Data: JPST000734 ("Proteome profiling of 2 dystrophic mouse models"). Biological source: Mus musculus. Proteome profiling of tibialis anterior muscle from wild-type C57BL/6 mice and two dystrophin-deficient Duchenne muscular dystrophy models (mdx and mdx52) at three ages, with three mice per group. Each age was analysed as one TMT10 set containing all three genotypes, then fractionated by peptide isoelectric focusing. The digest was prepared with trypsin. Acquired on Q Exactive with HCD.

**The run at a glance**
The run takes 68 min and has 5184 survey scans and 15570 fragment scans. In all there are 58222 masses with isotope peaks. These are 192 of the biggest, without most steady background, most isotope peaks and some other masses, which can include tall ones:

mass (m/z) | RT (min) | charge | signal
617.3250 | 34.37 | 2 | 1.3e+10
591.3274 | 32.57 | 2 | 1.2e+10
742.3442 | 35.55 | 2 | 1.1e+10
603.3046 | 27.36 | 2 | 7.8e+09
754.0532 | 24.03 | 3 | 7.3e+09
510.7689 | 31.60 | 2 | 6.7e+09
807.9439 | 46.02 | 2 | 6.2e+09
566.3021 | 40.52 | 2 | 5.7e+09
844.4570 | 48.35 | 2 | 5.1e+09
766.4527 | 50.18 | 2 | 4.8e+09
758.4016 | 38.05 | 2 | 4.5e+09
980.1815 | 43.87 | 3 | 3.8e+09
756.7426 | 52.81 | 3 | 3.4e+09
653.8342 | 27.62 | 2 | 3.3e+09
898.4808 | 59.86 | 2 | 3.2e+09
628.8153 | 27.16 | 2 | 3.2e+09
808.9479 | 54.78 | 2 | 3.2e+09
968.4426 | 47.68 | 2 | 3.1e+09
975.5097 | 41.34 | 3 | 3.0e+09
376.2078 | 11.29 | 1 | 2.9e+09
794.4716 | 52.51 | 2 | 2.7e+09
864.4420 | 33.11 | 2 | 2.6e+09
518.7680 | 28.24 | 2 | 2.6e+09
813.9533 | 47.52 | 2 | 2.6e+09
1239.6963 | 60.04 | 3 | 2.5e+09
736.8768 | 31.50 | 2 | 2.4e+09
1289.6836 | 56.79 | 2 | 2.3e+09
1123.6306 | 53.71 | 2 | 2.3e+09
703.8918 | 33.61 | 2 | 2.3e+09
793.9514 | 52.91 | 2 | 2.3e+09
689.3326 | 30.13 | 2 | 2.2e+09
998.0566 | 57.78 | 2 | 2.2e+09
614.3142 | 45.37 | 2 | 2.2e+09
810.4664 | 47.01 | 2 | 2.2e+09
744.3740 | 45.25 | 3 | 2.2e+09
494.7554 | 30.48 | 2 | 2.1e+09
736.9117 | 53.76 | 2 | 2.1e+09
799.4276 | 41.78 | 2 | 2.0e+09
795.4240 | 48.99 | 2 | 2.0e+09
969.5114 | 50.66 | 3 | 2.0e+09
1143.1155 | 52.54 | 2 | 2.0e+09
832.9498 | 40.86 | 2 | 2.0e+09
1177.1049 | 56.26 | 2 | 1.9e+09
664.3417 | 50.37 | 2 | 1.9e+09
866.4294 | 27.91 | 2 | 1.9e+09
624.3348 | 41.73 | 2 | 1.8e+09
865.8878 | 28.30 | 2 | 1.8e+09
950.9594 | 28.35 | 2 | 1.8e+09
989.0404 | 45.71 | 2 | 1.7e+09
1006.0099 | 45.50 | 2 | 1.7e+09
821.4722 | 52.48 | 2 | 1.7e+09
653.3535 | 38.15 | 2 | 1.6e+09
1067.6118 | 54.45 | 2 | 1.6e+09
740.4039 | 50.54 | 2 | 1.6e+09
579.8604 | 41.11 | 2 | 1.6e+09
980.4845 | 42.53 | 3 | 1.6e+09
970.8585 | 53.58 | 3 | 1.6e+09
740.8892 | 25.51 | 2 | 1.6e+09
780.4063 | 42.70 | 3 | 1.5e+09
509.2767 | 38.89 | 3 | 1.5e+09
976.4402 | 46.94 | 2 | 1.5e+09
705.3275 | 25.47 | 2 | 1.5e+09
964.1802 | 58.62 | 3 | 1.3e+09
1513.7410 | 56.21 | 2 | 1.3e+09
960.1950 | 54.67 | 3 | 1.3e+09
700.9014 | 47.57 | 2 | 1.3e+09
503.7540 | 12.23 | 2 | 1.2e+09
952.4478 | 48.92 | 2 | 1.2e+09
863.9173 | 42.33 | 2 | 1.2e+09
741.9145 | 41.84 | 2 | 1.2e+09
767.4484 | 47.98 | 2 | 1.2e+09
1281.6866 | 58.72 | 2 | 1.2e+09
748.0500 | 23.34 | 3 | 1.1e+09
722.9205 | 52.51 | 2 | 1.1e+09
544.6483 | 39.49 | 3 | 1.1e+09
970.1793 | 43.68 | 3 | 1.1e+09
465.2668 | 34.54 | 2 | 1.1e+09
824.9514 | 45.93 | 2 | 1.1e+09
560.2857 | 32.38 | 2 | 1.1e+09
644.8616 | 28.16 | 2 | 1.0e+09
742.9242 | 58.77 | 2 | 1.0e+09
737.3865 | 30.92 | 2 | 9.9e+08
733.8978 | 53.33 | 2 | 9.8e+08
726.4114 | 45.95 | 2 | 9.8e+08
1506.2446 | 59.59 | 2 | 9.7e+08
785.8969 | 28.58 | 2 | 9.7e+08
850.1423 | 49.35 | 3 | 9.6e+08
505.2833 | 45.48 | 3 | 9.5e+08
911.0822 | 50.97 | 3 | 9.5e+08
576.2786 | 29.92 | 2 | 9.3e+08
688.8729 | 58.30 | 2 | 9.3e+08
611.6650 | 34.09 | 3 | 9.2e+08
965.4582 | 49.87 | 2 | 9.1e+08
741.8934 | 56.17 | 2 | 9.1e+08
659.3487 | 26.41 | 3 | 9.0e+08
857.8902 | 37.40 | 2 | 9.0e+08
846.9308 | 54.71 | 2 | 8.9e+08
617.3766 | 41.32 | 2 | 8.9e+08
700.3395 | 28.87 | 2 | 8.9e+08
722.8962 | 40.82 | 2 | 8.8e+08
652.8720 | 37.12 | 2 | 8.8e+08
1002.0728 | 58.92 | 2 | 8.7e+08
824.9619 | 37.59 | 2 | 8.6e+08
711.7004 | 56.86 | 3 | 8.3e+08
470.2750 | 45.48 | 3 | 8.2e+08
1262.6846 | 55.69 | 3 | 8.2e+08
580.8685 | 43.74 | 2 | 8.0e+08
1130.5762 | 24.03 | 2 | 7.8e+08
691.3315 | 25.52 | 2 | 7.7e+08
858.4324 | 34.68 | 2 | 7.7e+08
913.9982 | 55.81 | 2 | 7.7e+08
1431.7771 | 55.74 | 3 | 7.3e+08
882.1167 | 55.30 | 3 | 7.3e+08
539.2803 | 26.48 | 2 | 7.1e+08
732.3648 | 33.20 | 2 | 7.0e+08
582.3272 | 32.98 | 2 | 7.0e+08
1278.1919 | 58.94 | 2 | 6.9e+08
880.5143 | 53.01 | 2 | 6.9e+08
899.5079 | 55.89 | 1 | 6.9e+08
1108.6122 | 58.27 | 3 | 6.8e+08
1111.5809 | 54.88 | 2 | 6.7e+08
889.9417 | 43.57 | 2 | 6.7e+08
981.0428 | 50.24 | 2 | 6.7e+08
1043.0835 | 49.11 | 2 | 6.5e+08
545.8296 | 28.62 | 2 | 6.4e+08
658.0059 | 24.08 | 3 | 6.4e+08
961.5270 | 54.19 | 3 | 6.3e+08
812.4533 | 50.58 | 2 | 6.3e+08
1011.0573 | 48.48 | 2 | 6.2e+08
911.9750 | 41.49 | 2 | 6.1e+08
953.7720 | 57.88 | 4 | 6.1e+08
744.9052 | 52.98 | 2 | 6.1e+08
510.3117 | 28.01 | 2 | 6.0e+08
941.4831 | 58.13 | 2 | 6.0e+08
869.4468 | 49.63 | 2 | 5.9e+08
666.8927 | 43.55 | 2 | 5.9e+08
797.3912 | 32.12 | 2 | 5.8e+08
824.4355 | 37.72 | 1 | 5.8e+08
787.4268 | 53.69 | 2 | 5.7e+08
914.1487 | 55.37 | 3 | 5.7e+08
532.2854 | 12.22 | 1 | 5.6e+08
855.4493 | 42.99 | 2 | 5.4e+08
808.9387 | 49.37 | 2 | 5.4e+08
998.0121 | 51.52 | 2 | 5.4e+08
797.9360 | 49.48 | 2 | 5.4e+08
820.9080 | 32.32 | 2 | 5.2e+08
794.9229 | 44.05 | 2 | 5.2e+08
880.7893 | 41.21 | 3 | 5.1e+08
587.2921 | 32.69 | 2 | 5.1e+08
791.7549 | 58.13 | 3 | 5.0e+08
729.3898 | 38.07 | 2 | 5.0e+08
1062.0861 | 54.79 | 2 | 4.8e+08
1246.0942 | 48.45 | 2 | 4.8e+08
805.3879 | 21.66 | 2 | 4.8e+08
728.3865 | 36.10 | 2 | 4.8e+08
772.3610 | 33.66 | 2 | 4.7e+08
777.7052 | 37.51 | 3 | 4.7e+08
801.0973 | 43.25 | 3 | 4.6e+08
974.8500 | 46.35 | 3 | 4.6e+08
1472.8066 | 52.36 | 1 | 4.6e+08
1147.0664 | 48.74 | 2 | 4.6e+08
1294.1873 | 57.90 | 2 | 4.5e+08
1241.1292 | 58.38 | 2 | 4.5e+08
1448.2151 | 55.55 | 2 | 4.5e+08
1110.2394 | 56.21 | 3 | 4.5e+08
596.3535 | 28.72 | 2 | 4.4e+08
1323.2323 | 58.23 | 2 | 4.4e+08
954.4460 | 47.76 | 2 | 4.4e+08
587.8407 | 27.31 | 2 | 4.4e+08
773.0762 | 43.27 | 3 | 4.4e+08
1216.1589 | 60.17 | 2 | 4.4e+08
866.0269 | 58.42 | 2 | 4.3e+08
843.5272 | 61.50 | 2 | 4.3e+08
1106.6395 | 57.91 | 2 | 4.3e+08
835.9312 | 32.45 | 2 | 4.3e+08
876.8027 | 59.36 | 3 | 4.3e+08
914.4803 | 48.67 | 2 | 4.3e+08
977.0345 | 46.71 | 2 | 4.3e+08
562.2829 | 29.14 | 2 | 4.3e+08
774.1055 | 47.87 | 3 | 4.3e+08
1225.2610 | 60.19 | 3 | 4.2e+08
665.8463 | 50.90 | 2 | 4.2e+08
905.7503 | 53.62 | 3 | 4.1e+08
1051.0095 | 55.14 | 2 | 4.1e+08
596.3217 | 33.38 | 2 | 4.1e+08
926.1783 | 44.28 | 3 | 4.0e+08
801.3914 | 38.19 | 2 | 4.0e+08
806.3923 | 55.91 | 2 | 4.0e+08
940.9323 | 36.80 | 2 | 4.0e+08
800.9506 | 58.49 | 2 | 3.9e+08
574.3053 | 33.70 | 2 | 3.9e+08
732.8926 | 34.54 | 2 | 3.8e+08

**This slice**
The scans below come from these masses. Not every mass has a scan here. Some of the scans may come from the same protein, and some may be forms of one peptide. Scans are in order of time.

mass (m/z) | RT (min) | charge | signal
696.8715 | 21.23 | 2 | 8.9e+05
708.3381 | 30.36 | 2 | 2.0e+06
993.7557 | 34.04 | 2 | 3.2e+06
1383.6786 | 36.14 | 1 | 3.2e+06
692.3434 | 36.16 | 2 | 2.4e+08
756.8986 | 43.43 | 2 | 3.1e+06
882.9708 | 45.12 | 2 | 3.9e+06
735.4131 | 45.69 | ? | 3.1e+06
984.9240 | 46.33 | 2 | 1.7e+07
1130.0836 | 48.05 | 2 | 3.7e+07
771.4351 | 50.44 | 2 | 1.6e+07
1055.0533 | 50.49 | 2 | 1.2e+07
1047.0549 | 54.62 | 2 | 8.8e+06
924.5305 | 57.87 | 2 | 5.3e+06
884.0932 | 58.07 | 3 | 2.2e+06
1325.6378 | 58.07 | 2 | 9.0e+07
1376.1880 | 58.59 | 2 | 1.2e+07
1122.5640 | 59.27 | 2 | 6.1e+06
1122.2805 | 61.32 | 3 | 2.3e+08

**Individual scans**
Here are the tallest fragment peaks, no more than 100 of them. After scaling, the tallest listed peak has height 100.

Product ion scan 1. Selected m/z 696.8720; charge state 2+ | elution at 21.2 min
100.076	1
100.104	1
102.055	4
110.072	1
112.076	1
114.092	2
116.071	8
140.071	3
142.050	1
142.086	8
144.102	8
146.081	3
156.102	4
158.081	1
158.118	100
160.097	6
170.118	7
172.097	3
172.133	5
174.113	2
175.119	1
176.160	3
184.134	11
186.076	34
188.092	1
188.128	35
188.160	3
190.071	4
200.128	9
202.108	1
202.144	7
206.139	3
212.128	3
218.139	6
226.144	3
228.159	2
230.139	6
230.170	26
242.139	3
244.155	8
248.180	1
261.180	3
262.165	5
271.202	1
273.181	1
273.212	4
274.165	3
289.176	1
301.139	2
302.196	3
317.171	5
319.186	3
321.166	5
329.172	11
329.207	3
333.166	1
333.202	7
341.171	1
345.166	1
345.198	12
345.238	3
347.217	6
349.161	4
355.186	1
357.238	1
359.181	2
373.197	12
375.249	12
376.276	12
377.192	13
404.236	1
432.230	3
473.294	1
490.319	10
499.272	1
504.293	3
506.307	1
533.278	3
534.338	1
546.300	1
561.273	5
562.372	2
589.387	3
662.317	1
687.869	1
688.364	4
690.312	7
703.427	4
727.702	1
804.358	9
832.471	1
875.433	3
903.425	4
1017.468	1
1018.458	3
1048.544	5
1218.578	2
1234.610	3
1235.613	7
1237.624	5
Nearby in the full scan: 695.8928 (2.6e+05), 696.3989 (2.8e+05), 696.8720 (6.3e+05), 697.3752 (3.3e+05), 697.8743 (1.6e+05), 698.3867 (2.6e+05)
Peptide call: (tmt)-DSEENVNK(tmt)
Est. probability: 0.99
Close rivals: none
Peak identities:
230.170  cleaved tag
345.198  b(1)+
376.276  y(1)+
490.319  y(2)+
804.358  b(5)+
690.312  b(4)+
561.273  b(3)+
1048.544  y(7)+
688.364  parent-NH3++
703.427  y(4)+
903.425  b(6)+
102.055  Imm-E
533.278  a(3)+
432.230  b(2)+
589.387  y(3)+
875.433  a(6)+
1017.468  b(7)+
662.317  a(4)+
832.471  y(5)+
404.236  a(2)+
473.294  y(2)-NH3+
687.869  parent-H2O++

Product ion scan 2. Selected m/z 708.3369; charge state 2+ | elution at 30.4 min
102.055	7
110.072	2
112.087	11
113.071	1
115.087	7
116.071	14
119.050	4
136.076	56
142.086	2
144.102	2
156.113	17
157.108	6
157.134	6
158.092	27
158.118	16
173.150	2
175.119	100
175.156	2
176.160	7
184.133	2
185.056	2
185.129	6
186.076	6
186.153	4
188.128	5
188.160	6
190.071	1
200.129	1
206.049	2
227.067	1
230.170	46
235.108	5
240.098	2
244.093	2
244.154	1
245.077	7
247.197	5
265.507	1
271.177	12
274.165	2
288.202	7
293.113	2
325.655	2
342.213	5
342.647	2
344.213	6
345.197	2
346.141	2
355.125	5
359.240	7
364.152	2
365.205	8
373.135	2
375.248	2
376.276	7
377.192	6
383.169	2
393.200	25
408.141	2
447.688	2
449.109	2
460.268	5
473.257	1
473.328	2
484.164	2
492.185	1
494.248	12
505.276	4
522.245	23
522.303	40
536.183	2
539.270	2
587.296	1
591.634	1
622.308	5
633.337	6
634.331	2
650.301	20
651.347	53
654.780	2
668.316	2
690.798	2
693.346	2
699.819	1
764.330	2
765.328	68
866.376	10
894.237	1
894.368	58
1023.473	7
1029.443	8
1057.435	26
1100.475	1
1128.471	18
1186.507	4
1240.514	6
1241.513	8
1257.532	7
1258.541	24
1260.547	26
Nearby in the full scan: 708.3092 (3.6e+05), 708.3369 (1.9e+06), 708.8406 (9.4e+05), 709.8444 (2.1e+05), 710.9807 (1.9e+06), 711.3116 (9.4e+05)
Peptide call: (tmt)-M(diox)EQDEYALR
Est. probability: 0.90
Close rivals: none
Peak identities:
175.119  y(1)+
765.328  b(4)+
894.368  b(5)+
136.076  Imm-Y
651.347  y(5)+
230.170  cleaved tag
522.303  y(4)+
158.092  y(1)-NH3+
1057.435  b(6)+
393.200  b(1)+
522.245  b(2)+
650.301  b(3)+
1128.471  b(7)+
271.177  y(2)-NH3+
494.248  a(2)+
112.087  Imm-R-NH3
866.376  a(5)+
365.205  a(1)+
1029.443  a(6)+
245.077  internal DE
359.240  y(3)+
288.202  y(2)+
102.055  Imm-E
1023.473  y(8)+
157.108  y(1)-H2O+
633.337  y(5)-H2O+
185.129  internal AL
157.134  internal AL-CO
235.108  internal YA
622.308  a(3)+
342.213  y(3)-NH3+
355.125  internal EQD-H2O
505.276  y(4)-NH3+
408.141  internal DEY
346.141  internal EYA-H2O
364.152  internal EYA
293.113  internal EY
373.135  internal EQD
244.093  internal QD
699.819  parent-NH3++
227.067  internal DE-H2O
1100.475  a(7)+

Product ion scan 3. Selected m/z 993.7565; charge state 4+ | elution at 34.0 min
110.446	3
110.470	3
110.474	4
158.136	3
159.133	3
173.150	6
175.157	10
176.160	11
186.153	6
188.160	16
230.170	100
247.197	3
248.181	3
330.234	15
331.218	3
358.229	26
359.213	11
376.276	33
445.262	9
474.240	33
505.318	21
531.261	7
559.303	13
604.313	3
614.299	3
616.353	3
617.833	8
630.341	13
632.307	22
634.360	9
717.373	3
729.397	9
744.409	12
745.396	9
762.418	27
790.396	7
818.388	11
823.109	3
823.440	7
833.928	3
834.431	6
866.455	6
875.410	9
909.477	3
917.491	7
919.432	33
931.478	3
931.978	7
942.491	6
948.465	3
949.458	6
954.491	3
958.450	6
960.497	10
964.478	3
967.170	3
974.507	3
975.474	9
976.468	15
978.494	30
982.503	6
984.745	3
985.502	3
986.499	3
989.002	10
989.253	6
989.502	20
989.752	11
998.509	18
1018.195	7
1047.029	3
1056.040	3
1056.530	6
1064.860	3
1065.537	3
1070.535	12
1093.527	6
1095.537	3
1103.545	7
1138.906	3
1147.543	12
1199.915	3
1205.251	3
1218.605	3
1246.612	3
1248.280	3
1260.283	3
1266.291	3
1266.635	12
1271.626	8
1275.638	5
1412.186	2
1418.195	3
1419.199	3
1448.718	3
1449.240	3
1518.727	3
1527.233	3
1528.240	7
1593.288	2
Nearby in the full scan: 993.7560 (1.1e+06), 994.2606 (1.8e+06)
Peptide call: (tmt)-QSNASSDVEVEEK(tmt)ETNVSK(tmt)EDTDQEEK(tmt) isolated at M+1
Est. probability: 0.98
Close rivals: none
Peak identities:
230.170  cleaved tag
919.432  b(7)+
376.276  y(1)+
978.494  y(6)+
762.418  y(4)+
358.229  b(1)+
505.318  y(2)+
989.502  parent-NH3++++ M+1
998.509  b(21)+++
330.234  a(1)+
559.303  b(3)+
630.341  b(4)+
1070.535  b(23)+++
744.409  y(4)-H2O+
1147.543  b(9)+
989.752  parent-NH3++++ M+2
989.002  parent-H2O++++
634.360  y(3)+
745.396  y(4)-NH3+
445.262  b(2)+
1018.195  y(20)+++
931.978  y(12)-NH3++
1103.545  b(16)++
823.440  y(15)+++ M+1
1093.527  y(7)+
989.253  parent-NH3++++
834.431  y(10)++ M+1
1056.530  y(21)+++
982.503  y(13)-NH3++
823.109  y(15)+++
717.373  b(5)+
833.928  y(10)++
1246.612  b(10)+
616.353  y(3)-H2O+
931.478  b(13)++

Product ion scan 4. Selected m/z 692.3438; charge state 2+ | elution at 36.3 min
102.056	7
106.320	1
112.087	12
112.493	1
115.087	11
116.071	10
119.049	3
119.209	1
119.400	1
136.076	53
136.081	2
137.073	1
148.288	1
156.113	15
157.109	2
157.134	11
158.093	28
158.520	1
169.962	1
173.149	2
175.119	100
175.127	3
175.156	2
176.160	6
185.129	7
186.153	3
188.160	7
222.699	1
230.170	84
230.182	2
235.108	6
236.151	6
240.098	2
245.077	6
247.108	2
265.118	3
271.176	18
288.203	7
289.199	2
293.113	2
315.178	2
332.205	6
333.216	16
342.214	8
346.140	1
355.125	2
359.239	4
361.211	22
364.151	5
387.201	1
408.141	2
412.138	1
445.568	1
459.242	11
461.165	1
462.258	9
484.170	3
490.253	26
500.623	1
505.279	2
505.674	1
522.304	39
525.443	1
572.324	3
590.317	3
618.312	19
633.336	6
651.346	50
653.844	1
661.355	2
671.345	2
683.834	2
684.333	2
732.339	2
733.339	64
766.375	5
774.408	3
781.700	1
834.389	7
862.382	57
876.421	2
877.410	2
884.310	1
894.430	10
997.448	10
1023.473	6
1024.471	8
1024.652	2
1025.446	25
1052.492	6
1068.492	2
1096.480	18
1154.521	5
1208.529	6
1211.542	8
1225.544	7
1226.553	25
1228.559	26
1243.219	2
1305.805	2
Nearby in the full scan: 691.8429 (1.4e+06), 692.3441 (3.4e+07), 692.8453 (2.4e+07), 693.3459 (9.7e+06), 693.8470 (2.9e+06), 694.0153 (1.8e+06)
Relative to scan 2, the neutral mass is about 31.99 Da lighter. Shared peaks include that scan's y(1)+, y(2)+, y(3)+, y(4)+, y(5)+ and y(8)+. Moved by the same mass: scan 2's b(1)+ to 361.211, b(2)+ to 490.253, b(3)+ to 618.312, b(4)+ to 733.339, b(5)+ to 862.382.
Peptide call: (tmt)-MEQDEYALR
Est. probability: 0.99
Close rivals: none
Peak identities:
175.119  y(1)+
230.170  cleaved tag
733.339  b(4)+
862.382  b(5)+
136.076  Imm-Y
651.346  y(5)+
522.304  y(4)+
158.093  y(1)-NH3+
490.253  b(2)+
1025.446  b(6)+
361.211  b(1)+
618.312  b(3)+
271.176  y(2)-NH3+
1096.480  b(7)+
333.216  a(1)+
112.087  Imm-R-NH3
157.134  internal AL-CO
894.430  y(7)+
997.448  a(6)+
462.258  a(2)+
342.214  y(3)-NH3+
834.389  a(5)+
288.203  y(2)+
102.056  Imm-E
185.129  internal AL
235.108  internal YA
1023.473  y(8)+
633.336  y(5)-H2O+
245.077  internal DE
364.151  internal EYA
766.375  y(6)+
359.239  y(3)+
265.118  internal EY-CO
590.317  a(3)+
877.410  y(7)-NH3+
157.109  y(1)-H2O+
876.421  y(7)-H2O+
684.333  parent-NH3++ M+1
408.141  internal DEY
505.279  y(4)-NH3+
1068.492  a(7)+
683.834  parent-NH3++
293.113  internal EY
346.140  internal EYA-H2O

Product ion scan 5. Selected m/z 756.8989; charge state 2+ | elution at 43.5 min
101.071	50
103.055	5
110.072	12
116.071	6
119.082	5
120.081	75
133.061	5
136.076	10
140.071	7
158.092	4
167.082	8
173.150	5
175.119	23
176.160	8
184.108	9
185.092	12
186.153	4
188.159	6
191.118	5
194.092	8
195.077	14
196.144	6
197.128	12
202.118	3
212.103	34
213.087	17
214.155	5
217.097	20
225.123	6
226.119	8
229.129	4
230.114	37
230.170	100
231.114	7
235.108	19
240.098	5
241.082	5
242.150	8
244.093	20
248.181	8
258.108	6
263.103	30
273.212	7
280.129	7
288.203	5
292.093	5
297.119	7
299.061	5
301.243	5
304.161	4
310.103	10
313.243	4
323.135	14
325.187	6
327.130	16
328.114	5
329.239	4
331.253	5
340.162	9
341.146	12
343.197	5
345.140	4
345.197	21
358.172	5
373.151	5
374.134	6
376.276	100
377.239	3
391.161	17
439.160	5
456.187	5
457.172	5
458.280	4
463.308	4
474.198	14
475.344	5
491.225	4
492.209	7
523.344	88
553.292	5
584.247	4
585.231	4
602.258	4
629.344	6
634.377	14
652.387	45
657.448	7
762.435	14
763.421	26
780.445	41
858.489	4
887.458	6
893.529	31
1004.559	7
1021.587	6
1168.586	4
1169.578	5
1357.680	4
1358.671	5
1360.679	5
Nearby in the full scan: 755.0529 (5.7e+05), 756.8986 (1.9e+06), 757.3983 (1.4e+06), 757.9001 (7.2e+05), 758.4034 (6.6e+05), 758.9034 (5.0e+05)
Peptide call: FDQTQIQEFK(tmt)
Est. probability: 0.99
Close rivals: none
Peak identities:
376.276  y(1)+
230.170  cleaved tag
523.344  y(2)+
120.081  Imm-F
101.071  Imm-Q
652.387  y(3)+
780.445  y(4)+
230.114  internal QT
212.103  internal QT-H2O
893.529  y(5)+
263.103  b(2)+
763.421  y(4)-NH3+
244.093  internal DQ
235.108  a(2)+
391.161  b(3)+
327.130  internal DQT-H2O
474.198  b(4)-H2O+
762.435  y(4)-H2O+
634.377  y(3)-H2O+
340.162  internal QTQ-H2O
242.150  internal QI
1004.559  y(6)-NH3+
492.209  b(4)+
1021.587  y(6)+
374.134  b(3)-NH3+
325.187  internal TQI-H2O
258.108  internal QE
373.151  b(3)-H2O+
240.098  internal QE-H2O
214.155  internal QI-CO
358.172  internal QTQ
343.197  internal TQI
345.140  internal DQT
602.258  b(5)-H2O+
202.118  internal QT-CO

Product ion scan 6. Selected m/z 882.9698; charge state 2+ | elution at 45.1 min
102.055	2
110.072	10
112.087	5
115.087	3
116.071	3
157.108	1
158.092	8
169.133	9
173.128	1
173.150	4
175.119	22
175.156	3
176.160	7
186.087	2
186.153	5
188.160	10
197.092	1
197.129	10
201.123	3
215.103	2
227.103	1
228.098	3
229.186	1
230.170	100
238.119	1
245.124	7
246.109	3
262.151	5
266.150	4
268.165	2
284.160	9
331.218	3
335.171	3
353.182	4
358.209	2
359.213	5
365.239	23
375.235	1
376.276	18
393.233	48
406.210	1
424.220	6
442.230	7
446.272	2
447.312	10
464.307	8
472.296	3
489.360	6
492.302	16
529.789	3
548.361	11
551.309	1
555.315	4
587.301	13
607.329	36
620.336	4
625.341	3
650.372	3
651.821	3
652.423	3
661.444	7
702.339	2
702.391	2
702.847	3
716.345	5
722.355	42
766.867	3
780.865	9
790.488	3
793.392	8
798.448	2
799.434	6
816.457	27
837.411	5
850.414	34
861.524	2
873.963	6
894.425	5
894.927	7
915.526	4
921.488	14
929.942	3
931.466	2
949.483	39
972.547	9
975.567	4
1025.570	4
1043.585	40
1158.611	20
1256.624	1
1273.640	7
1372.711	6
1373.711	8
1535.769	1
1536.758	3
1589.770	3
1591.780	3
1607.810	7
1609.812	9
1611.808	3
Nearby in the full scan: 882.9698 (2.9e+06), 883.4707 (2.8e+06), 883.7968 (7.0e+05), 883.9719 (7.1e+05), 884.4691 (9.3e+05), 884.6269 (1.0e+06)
Peptide call: (tmt)-YVDDAGVPVSSAISR
Est. probability: 0.99
Close rivals: none
Peak identities:
230.170  cleaved tag
393.233  b(1)+
722.355  b(4)+
1043.585  y(11)+
949.483  b(7)+
607.329  b(3)+
850.414  b(6)+
816.457  y(8)+
365.239  a(1)+
175.119  y(1)+
1158.611  y(12)+
492.302  b(2)+
921.488  a(7)+
197.129  internal VP
284.160  internal PVS
169.133  internal VP-CO
972.547  y(10)+
1373.711  y(14)+ M+1
158.092  y(1)-NH3+
793.392  b(5)+
464.307  a(2)+
442.230  internal PVSSA
1273.640  y(13)+
245.124  y(2)-NH3+
873.963  parent-H2O++
1372.711  y(14)+
799.434  y(8)-NH3+
112.087  Imm-R-NH3
262.151  y(2)+
620.336  y(6)+
266.150  internal PVS-H2O
1025.570  y(11)-H2O+
555.315  internal PVSSAI
915.526  y(9)+
201.123  internal IS
246.109  internal SSA
228.098  internal SSA-H2O
215.103  internal VD
446.272  y(4)+
798.448  y(8)-H2O+
358.209  y(3)-NH3+
931.466  b(7)-H2O+
173.128  internal IS-CO
157.108  y(1)-H2O+
375.235  y(3)+

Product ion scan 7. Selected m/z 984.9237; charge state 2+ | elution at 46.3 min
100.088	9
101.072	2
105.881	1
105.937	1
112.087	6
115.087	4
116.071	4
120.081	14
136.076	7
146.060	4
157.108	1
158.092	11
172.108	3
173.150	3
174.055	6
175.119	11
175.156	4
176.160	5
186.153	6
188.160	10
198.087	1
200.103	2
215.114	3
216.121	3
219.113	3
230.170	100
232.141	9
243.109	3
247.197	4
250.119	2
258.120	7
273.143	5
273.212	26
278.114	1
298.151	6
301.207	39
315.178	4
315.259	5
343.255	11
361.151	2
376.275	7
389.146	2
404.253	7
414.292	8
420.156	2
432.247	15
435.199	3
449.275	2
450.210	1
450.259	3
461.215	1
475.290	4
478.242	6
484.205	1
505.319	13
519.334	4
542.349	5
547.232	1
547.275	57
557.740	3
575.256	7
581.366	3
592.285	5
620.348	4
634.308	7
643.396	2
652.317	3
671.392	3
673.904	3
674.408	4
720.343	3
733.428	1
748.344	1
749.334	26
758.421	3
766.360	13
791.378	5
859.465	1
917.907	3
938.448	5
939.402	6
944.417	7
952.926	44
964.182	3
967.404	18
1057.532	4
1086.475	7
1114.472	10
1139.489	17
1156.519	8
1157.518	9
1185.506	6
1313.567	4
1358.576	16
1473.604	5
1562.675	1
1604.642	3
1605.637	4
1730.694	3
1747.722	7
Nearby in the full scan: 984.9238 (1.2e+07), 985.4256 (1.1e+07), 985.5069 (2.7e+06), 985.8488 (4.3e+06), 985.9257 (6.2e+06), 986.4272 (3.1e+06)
Peptide call: (tmt)-AMDSDW(diox)FAQNYM(ox)GR
Est. probability: 0.90
Close rivals: none
Peak identities:
230.170  cleaved tag
547.275  b(3)+
952.926  parent-CH4SO++
301.207  b(1)+
273.212  a(1)+
749.334  b(5)+
967.404  b(6)+
1358.576  y(11)-CH4SO+
432.247  b(2)+
120.081  Imm-F
158.092  y(1)-NH3+
175.119  y(1)+
1114.472  b(7)+
1157.518  a(8)+
232.141  y(2)+
1156.519  y(9)-CH4SO+
404.253  a(2)+
136.076  Imm-Y
1086.475  a(7)+
634.308  b(4)+
478.242  y(4)-CH4SO+
1185.506  b(8)+
112.087  Imm-R-NH3
592.285  y(5)-CH4SO+
791.378  y(7)-CH4SO+
938.448  y(8)-CH4SO+
1473.604  y(12)-CH4SO+
315.178  y(3)-CH4SO+
1313.567  b(9)+
1605.637  y(13)-CH4SO+ M+1
1604.642  y(13)-CH4SO+
720.343  y(6)-CH4SO+
215.114  y(2)-NH3+
101.072  Imm-Q
461.215  internal FAQN
157.108  y(1)-H2O+

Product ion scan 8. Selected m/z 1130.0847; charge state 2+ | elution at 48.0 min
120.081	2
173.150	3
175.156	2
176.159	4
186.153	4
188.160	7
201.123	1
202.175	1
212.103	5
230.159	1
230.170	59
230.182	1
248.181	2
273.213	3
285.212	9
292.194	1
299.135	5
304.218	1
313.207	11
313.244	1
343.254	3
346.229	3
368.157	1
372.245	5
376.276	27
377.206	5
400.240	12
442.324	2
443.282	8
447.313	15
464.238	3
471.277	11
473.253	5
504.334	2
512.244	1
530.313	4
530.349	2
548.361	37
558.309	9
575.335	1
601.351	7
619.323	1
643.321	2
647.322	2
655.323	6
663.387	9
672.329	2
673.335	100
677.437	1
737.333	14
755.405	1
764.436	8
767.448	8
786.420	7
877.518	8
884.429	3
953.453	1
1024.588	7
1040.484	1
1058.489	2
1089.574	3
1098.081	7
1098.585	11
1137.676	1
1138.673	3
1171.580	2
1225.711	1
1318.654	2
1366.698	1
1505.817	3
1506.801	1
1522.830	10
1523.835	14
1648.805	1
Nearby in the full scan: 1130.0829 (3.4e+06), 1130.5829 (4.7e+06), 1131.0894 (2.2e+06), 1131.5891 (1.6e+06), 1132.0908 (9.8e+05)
Peptide call: (tmt)-M(ox)SASDPNSSIFLTDTAK(tmt)
Est. probability: 0.99
Close rivals: none
Peak identities:
673.335  b(5)-CH4SO+
230.170  cleaved tag
548.361  y(3)+
376.276  y(1)+
447.313  y(2)+
737.333  b(5)+
1523.835  y(12)+ M+1
400.240  b(2)-CH4SO+
471.277  b(3)-CH4SO+
1098.585  parent-CH4SO++ M+1
1522.830  y(12)+
663.387  y(4)+
558.309  b(4)-CH4SO+
877.518  y(6)+
764.436  y(5)+
1024.588  y(7)+
1098.081  parent-CH4SO++
377.206  b(1)+
299.135  internal PNS
464.238  b(2)+
1505.817  y(12)-NH3+
884.429  b(7)-CH4SO+
120.081  Imm-F
1058.489  b(9)-CH4SO+
1171.580  b(10)-CH4SO+
1318.654  b(11)-CH4SO+
530.349  y(3)-H2O+
1137.676  y(8)+

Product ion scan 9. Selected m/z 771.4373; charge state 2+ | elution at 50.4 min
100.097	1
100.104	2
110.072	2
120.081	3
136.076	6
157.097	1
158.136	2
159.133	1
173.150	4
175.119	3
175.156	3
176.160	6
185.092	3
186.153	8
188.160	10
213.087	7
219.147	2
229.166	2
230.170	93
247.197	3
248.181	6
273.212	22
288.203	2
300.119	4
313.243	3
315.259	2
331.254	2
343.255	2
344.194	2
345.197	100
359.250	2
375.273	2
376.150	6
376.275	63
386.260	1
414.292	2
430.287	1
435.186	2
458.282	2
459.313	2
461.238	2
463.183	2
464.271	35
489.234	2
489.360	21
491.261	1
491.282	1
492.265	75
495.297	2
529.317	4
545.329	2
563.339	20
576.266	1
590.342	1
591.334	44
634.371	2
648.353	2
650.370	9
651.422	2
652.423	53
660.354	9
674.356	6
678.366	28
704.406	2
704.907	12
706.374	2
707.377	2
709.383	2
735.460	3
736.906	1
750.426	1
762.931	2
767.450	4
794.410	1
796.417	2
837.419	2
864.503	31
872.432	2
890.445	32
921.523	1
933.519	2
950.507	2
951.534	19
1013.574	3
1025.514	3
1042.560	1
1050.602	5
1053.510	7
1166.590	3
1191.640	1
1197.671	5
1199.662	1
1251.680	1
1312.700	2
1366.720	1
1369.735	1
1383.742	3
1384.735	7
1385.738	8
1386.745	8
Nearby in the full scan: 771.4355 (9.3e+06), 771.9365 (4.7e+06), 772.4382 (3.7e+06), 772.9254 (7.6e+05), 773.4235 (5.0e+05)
Peptide call: (tmt)-DFVSPDYLK(tmt)
Est. probability: 0.99
Close rivals: none
Peak identities:
345.197  b(1)+
230.170  cleaved tag
492.265  b(2)+
376.275  y(1)+
652.423  y(3)+
591.334  b(3)+
464.271  a(2)+
890.445  b(6)+
864.503  y(5)+
678.366  b(4)+
489.360  y(2)+
563.339  a(3)+
951.534  y(6)+
650.370  a(4)+
660.354  b(4)-H2O+
1053.510  b(7)+
213.087  internal PD
376.150  internal PDY
136.076  Imm-Y
1050.602  y(7)+
1197.671  y(8)+
767.450  y(4)+
300.119  internal SPD
1166.590  b(8)+
120.081  Imm-F
1025.514  a(7)+
185.092  internal SP
359.250  y(1)-NH3+
489.234  internal PDYL
872.432  b(6)-H2O+
933.519  y(6)-H2O+
463.183  internal SPDY
157.097  internal SP-CO
750.426  y(4)-NH3+

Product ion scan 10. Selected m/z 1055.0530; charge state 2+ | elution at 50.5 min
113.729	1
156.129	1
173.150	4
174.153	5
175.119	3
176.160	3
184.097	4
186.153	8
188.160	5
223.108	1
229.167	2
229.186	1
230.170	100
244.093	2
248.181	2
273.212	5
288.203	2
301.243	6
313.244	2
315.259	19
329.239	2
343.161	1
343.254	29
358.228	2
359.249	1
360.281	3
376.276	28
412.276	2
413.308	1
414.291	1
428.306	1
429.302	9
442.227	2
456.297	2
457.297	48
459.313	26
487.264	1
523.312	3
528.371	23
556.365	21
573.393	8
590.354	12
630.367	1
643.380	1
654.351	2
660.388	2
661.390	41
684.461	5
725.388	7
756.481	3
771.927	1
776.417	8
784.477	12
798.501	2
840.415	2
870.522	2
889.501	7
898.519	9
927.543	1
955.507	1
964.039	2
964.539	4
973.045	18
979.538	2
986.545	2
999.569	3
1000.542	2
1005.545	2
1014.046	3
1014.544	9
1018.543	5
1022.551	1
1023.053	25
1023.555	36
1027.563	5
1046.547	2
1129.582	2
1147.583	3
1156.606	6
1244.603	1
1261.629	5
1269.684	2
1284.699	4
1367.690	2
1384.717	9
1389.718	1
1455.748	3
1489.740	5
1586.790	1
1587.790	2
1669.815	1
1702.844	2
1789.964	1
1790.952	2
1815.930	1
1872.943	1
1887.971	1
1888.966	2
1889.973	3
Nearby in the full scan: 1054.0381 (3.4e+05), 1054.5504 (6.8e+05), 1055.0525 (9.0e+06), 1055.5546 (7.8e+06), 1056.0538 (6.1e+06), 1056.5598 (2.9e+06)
Peptide call: (tmt)-LNVK(succ)NEELDAMM(ox)K(tmt)
Est. probability: 0.90
Close rivals: none
Peak identities:
230.170  cleaved tag
457.297  b(2)+
661.390  y(4)-CH4SO+
1023.555  parent-CH4SO++ M+1
343.254  b(1)+
376.276  y(1)+
459.313  y(2)-CH4SO+
1023.053  parent-CH4SO++
528.371  a(3)+
556.365  b(3)+
315.259  a(1)+
784.477  b(4)+
590.354  y(3)-CH4SO+
1384.717  b(9)+
429.302  a(2)+
898.519  b(5)+
776.417  y(5)-CH4SO+
889.501  y(6)-CH4SO+
725.388  y(4)+
1156.606  b(7)+
1261.629  y(9)-CH4SO+
1018.543  y(7)-CH4SO+
1027.563  b(6)+
1489.740  y(10)-CH4SO+
1147.583  y(8)-CH4SO+
1455.748  b(10)+
756.481  a(4)+
523.312  y(2)+
999.569  a(6)+
1269.684  b(8)+
442.227  internal NVK(succ)
1587.790  b(11)+ M+1
840.415  y(5)+
654.351  y(3)+
870.522  a(5)+
1702.844  y(12)-CH4SO+
1367.690  b(9)-NH3+
1046.547  parent-NH3++
1586.790  b(11)+
359.249  y(1)-NH3+

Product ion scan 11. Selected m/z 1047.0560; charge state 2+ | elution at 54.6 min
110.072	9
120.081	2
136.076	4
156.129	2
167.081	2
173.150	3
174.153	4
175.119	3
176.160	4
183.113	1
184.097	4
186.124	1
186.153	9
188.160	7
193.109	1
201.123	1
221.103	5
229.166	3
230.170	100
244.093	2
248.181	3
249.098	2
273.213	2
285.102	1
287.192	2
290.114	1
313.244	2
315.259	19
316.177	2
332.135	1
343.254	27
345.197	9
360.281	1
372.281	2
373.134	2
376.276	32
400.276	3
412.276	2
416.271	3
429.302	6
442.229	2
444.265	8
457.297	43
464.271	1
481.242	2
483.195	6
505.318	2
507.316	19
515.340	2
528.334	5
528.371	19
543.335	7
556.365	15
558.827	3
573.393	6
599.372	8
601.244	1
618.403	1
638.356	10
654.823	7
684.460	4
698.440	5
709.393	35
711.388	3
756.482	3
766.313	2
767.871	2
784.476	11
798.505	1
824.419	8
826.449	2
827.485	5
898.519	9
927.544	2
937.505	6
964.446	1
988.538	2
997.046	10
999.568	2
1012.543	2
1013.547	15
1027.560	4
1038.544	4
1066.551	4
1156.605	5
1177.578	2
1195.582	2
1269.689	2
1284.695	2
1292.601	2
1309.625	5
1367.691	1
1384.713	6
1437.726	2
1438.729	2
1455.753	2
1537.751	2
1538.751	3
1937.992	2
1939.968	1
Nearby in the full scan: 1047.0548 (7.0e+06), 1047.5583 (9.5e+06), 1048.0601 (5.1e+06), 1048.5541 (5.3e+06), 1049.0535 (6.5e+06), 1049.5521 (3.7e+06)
Relative to scan 10, the neutral mass is about 15.99 Da lighter. Recurring here: that scan's b(4)+, b(5)+, b(6)+, b(7)+, b(8)+, b(9)+, b(10)+ and y(1)+. Shifted by that mass: that scan's y(2)+ to 507.316, y(3)+ to 638.356, y(4)+ to 709.393, y(5)+ to 824.419.
Peptide call: (tmt)-LNVK(succ)NEELDAMMK(tmt)
Est. probability: 0.90
Close rivals: none
Peak identities:
230.170  cleaved tag
457.297  b(2)+
709.393  y(4)+
376.276  y(1)+
343.254  b(1)+
528.371  a(3)+
507.316  y(2)+
315.259  a(1)+
556.365  b(3)+
784.476  b(4)+
638.356  y(3)+
898.519  b(5)+
824.419  y(5)+
429.302  a(2)+
937.505  y(6)+
1384.713  b(9)+
1156.605  b(7)+
1309.625  y(9)+
1066.551  y(7)+
1027.560  b(6)+
1038.544  parent-NH3++
1538.751  y(10)+ M+1
756.482  a(4)+
1195.582  y(8)+
1455.753  b(10)+
373.134  internal NEE
1537.751  y(10)+
244.093  internal NE
1438.729  b(10)-NH3+
1269.689  b(8)+
999.568  a(6)+
1292.601  y(9)-NH3+
1177.578  y(8)-H2O+
442.229  internal NVK(succ)
1367.691  b(9)-NH3+
601.244  internal K(succ)NEE

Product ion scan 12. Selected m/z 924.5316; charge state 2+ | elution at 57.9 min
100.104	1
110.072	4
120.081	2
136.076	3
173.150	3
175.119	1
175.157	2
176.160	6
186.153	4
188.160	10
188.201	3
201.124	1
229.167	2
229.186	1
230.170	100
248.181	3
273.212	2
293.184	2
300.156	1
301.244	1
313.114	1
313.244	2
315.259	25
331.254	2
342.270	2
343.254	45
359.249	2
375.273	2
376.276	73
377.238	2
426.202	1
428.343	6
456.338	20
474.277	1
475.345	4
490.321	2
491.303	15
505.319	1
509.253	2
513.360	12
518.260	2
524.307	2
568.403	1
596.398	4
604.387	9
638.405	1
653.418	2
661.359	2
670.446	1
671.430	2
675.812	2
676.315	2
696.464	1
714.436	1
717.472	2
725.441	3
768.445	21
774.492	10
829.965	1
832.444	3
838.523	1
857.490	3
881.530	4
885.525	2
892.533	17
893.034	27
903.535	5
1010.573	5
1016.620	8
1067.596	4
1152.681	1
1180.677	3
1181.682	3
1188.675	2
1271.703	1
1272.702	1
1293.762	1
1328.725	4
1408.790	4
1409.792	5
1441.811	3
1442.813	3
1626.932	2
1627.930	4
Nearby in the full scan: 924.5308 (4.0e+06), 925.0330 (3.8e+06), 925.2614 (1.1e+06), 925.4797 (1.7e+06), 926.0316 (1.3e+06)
Peptide call: (tmt)-LLGM(ox)GDIEGLIDK(tmt)
Est. probability: 0.99
Close rivals: none
Peak identities:
230.170  cleaved tag
376.276  y(1)+
343.254  b(1)+
893.034  parent-CH4SO++ M+1
315.259  a(1)+
768.445  b(6)-CH4SO+
456.338  b(2)+
892.533  parent-CH4SO++
491.303  y(2)+
513.360  b(3)+
774.492  y(5)+
604.387  y(3)+
1016.620  y(7)+
428.343  a(2)+
1010.573  b(8)-CH4SO+
903.535  y(6)+
1409.792  b(12)-CH4SO+ M+1
596.398  b(4)-CH4SO+
1328.725  y(11)-CH4SO+
1067.596  b(9)-CH4SO+
1408.790  b(12)-CH4SO+
881.530  b(7)-CH4SO+
1181.682  b(10)-CH4SO+ M+1
1180.677  b(10)-CH4SO+
1442.813  y(12)-CH4SO+ M+1
832.444  b(6)+
1441.811  y(12)-CH4SO+
359.249  y(1)-NH3+
1188.675  y(9)+
653.418  b(5)-CH4SO+
717.472  y(4)+
885.525  y(6)-H2O+
1272.702  y(10)-CH4SO+ M+1
1293.762  b(11)-CH4SO+
1271.703  y(10)-CH4SO+
300.156  internal IEG
474.277  y(2)-NH3+

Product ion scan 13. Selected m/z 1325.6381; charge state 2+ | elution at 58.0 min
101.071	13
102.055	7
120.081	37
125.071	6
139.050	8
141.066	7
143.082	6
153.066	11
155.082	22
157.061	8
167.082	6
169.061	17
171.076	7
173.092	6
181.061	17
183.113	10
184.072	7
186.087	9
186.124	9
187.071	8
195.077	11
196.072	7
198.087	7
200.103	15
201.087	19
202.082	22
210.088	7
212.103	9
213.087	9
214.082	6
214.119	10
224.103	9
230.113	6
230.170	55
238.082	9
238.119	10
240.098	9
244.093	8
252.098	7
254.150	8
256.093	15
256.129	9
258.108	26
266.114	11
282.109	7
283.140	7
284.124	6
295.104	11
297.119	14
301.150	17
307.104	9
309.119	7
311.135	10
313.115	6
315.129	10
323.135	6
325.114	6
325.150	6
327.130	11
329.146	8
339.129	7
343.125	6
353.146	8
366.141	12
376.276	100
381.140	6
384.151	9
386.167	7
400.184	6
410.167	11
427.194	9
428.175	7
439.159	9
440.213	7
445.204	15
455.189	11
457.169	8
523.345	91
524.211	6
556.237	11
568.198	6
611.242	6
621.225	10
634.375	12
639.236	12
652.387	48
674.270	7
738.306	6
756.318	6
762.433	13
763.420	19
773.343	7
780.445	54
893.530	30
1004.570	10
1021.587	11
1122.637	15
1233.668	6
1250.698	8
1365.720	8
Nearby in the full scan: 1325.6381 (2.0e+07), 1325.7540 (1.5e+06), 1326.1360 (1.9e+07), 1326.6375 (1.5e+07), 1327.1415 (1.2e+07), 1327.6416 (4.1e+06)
Relative to scan 5, this peptide measures about 1137.48 Da heavier. Shared peaks include that scan's y(1)+, y(2)+, y(3)+, y(4)+, y(5)+ and y(6)+.
Peptide call: AGAEGSSNVFSMFDQTQIQEFK(tmt)
Est. probability: 0.99
Close rivals: none
Peak identities:
376.276  y(1)+
523.345  y(2)+
230.170  cleaved tag
780.445  y(4)+
652.387  y(3)+
120.081  Imm-F
893.530  y(5)+
258.108  internal QE
202.082  internal SN
763.420  y(4)-NH3+
201.087  internal AE
169.061  internal EG-H2O
301.150  a(4)+
200.103  b(3)+
1122.637  y(7)+
762.433  y(4)-H2O+
101.071  a(2)+
634.375  y(3)-H2O+
1021.587  y(6)+
455.189  b(6)-H2O+
315.129  internal GAEG
214.119  internal NV
1004.570  y(6)-NH3+
311.135  b(4)-H2O+
240.098  internal QE-H2O
212.103  internal QT-H2O
186.124  internal NV-CO
187.071  internal EG
1250.698  y(8)+
329.146  b(4)+
1365.720  y(9)+
244.093  internal DQ
102.055  Imm-E
674.270  b(8)+
773.343  b(9)+
184.072  internal SN-H2O
386.167  b(5)+
1233.668  y(8)-NH3+
756.318  b(9)-NH3+
230.113  internal QT
173.092  internal AE-CO

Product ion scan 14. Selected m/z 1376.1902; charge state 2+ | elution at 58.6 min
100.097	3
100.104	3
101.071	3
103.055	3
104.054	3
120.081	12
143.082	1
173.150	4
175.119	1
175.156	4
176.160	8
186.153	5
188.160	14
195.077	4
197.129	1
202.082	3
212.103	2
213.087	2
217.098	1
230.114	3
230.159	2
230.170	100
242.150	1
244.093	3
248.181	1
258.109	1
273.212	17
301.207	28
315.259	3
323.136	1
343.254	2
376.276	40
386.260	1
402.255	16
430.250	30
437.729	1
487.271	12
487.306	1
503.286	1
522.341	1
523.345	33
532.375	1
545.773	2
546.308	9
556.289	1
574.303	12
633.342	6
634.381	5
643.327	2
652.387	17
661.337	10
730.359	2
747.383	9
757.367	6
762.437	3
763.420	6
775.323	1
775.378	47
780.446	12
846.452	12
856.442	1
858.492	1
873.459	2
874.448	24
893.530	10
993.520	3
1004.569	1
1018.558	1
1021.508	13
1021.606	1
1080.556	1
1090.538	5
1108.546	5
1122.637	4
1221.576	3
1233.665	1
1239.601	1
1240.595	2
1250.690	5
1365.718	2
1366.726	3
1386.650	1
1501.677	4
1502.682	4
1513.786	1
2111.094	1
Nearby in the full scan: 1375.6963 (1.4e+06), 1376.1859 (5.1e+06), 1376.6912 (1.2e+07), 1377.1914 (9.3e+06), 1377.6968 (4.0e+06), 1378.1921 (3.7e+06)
Against scan 13, the neutral mass is about 101.10 Da heavier. Shared peaks include scan 13's y(1)+, y(2)+, y(3)+, y(4)+, y(5)+, y(7)+, y(8)+ and y(9)+. Moved by the same mass: scan 13's b(3)+ to 301.207 (b(1)+ here), b(4)+ to 430.250 (b(2)+ here), b(5)+ to 487.271 (b(3)+ here), b(8)+ to 775.378 (b(6)+ here), b(9)+ to 874.448 (b(7)+ here).
Peptide call: (tmt)-AEGSSNVFSMFDQTQIQEFK(tmt)
Est. probability: 0.99
Close rivals: none
Peak identities:
230.170  cleaved tag
775.378  b(6)+
376.276  y(1)+
523.345  y(2)+
430.250  b(2)+
301.207  b(1)+
874.448  b(7)+
273.212  a(1)+
652.387  y(3)+
402.255  a(2)+
1021.508  b(8)+
574.303  b(4)+
846.452  a(7)+
120.081  Imm-F
780.446  y(4)+
487.271  b(3)+
893.530  y(5)+
661.337  b(5)+
546.308  a(4)+
747.383  a(6)+
633.342  a(5)+
757.367  b(6)-H2O+
763.420  y(4)-NH3+
1090.538  b(9)-H2O+
1108.546  b(9)+
1250.690  y(8)+
634.381  y(3)-H2O+
1502.682  b(12)+ M+1
1122.637  y(7)+
1501.677  b(12)+
993.520  a(8)+
101.071  Imm-Q
244.093  internal DQ
230.114  internal QT
202.082  internal SN
1221.576  b(10)-H2O+
104.054  Imm-M
762.437  y(4)-H2O+
643.327  b(5)-H2O+
212.103  internal QT-H2O
1365.718  y(9)+
1080.556  a(9)+
1233.665  y(8)-NH3+
258.109  internal QE
1004.569  y(6)-NH3+
242.150  internal QI
856.442  b(7)-H2O+
1386.650  b(11)+
556.289  b(4)-H2O+

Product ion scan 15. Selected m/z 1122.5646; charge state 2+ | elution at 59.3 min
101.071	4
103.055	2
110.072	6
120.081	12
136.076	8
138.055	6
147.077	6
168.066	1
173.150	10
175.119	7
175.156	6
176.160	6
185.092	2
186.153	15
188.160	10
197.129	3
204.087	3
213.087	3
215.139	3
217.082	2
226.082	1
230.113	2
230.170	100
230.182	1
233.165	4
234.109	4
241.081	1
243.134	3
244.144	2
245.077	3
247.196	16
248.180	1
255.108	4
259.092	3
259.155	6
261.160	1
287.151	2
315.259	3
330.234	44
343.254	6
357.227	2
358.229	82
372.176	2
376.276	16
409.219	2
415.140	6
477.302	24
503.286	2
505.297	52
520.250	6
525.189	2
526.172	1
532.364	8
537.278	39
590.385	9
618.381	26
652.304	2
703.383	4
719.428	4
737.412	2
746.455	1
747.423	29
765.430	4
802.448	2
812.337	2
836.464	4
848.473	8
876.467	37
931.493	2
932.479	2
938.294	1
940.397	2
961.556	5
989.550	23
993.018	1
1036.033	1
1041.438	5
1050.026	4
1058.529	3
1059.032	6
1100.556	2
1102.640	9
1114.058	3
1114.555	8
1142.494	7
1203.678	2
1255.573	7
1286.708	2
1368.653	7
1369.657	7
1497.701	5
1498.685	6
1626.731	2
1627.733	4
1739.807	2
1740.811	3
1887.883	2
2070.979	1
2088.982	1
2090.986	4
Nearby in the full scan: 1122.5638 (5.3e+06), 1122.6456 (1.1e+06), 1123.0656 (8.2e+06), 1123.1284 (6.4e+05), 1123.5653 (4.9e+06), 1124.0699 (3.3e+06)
Peptide call: (tmt)-QFLEELLTTQC(cam)DRFSQ
Est. probability: 0.99
Close rivals: none
Peak identities:
230.170  cleaved tag
358.229  b(1)+
505.297  b(2)+
330.234  a(1)+
537.278  y(4)+
876.467  b(5)+
747.423  b(4)+
618.381  b(3)+
477.302  a(2)+
989.550  b(6)+
120.081  Imm-F
590.385  a(3)+
1102.640  b(7)+
848.473  a(5)+
1114.555  parent-NH3++ M+1
1142.494  y(9)+
1369.657  y(11)+ M+1
1368.653  y(11)+
1255.573  y(10)+
520.250  y(4)-NH3+
147.077  y(1)+
961.556  a(6)+
1041.438  y(8)+
1497.701  y(12)+
719.428  a(4)+
234.109  y(2)+
101.071  Imm-Q
233.165  internal FL-CO
215.139  internal LT
243.134  internal LE
1114.058  parent-NH3++
197.129  internal LT-H2O
1740.811  y(14)+ M+1
259.092  internal EE
940.397  y(7)+
1739.807  y(14)+
652.304  y(5)+
932.479  b(13)++
812.337  y(6)+
1203.678  b(8)+
1286.708  b(9)-H2O+
217.082  y(2)-NH3+
372.176  internal LEE
230.113  internal TQ
1626.731  y(13)+
241.081  internal EE-H2O
261.160  internal FL

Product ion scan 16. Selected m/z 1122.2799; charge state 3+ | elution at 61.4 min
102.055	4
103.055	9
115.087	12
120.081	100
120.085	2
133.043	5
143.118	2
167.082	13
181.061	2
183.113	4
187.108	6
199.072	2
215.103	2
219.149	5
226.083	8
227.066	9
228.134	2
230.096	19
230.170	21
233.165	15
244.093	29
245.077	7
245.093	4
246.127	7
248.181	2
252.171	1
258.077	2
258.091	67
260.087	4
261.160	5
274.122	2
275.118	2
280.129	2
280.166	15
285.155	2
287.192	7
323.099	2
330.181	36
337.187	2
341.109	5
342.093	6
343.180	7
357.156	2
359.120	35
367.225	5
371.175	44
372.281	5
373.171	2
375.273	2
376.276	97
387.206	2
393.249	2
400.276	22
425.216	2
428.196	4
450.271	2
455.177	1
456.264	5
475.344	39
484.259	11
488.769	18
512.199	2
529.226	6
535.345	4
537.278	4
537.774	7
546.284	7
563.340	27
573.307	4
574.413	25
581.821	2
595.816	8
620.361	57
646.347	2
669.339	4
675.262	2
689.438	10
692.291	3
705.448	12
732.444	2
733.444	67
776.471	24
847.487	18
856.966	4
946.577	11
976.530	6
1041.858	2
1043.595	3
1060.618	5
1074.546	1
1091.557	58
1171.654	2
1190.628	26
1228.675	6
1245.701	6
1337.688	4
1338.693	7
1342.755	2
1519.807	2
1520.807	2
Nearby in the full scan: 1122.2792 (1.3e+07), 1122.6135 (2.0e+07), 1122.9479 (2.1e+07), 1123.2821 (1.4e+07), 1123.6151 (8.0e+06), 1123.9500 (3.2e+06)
Peptide call: (tmt)-GLYGINEDVFLSVPC(cam)ILGQNGISDVVK(tmt)
Est. probability: 0.99
Close rivals: none
Peak identities:
120.081  Imm-F
376.276  y(1)+
733.444  b(5)+
258.091  internal PC(cam)
1091.557  b(8)+
620.361  b(4)+
371.175  internal PC(cam)I
475.344  y(2)+
359.120  internal NED
244.093  internal NE
563.340  b(3)+
1190.628  b(9)+
574.413  y(3)+
776.471  y(5)+
400.276  b(2)+
230.170  cleaved tag
230.096  internal PC(cam)-CO
847.487  b(6)+
233.165  internal FL-CO
705.448  a(5)+
946.577  y(7)+
484.259  internal PC(cam)IL
689.438  y(4)+
227.066  internal ED-H2O
226.083  internal NE-H2O
287.192  b(1)+
246.127  internal C(cam)I-CO
245.077  internal ED
1228.675  y(10)-NH3+
976.530  b(7)+
187.108  internal SV
1245.701  y(10)+
1060.618  y(8)+
341.109  internal NED-H2O
261.160  internal FL
133.043  Imm-C(cam)
372.281  a(2)+
669.339  internal PC(cam)ILGQ
1337.688  b(10)+
535.345  a(3)+
102.055  Imm-E
1043.595  y(8)-NH3+
1520.807  b(12)-H2O+ M+1
285.155  internal GIN
274.122  internal C(cam)I
357.156  internal VPC(cam)
215.103  internal DV
387.206  internal C(cam)IL
228.134  internal IN
373.171  internal GISD
1171.654  y(9)-NH3+
1519.807  b(12)-H2O+

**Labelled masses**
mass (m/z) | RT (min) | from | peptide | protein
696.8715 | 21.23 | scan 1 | (tmt)-DSEENVNK(tmt) | Rb1cc1
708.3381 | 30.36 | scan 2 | (tmt)-M(diox)EQDEYALR | Hadhb
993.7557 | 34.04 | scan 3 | (tmt)-QSNASSDVEVEEK(tmt)ETNVSK(tmt)EDTDQEEK(tmt) isolated at M+1 | Psip1
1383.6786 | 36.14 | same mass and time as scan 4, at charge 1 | (tmt)-MEQDEYALR | Hadhb
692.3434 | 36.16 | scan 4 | (tmt)-MEQDEYALR | Hadhb
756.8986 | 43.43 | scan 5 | FDQTQIQEFK(tmt) | Myl11
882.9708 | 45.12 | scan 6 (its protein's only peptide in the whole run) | (tmt)-YVDDAGVPVSSAISR | Ext2 (rests on one peptide)
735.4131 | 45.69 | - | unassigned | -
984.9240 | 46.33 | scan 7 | (tmt)-AMDSDW(diox)FAQNYM(ox)GR | Hadhb
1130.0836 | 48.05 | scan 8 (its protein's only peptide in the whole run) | (tmt)-M(ox)SASDPNSSIFLTDTAK(tmt) | Wars1 (rests on one peptide)
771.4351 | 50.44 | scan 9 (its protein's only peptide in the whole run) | (tmt)-DFVSPDYLK(tmt) | Gde1 (rests on one peptide)
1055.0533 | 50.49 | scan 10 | (tmt)-LNVK(succ)NEELDAMM(ox)K(tmt) | Myl11
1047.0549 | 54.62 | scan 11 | (tmt)-LNVK(succ)NEELDAMMK(tmt) | Myl11
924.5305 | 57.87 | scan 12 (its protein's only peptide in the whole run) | (tmt)-LLGM(ox)GDIEGLIDK(tmt) | Srp54 (rests on one peptide)
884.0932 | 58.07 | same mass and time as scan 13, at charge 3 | AGAEGSSNVFSMFDQTQIQEFK(tmt) | Myl11
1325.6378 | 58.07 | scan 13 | AGAEGSSNVFSMFDQTQIQEFK(tmt) | Myl11
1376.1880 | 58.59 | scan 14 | (tmt)-AEGSSNVFSMFDQTQIQEFK(tmt) | Myl11
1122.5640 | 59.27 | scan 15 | (tmt)-QFLEELLTTQC(cam)DRFSQ | Myl11
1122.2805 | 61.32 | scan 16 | (tmt)-GLYGINEDVFLSVPC(cam)ILGQNGISDVVK(tmt) | Ldha

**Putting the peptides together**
- Scans 2, 4 and 7: 2 peptides of Trifunctional enzyme subunit beta, mitochondrial (Hadhb, Q99JY0). These scans cover residues 240-248 and 393-406 of its 475 residues.
- Scans 5, 10, 11, 13, 14 and 15: 5 peptides of Myosin regulatory light chain 11 (Myl11, P97457). These scans cover residues 10-31, 60-72 and 118-133 of its 169 residues.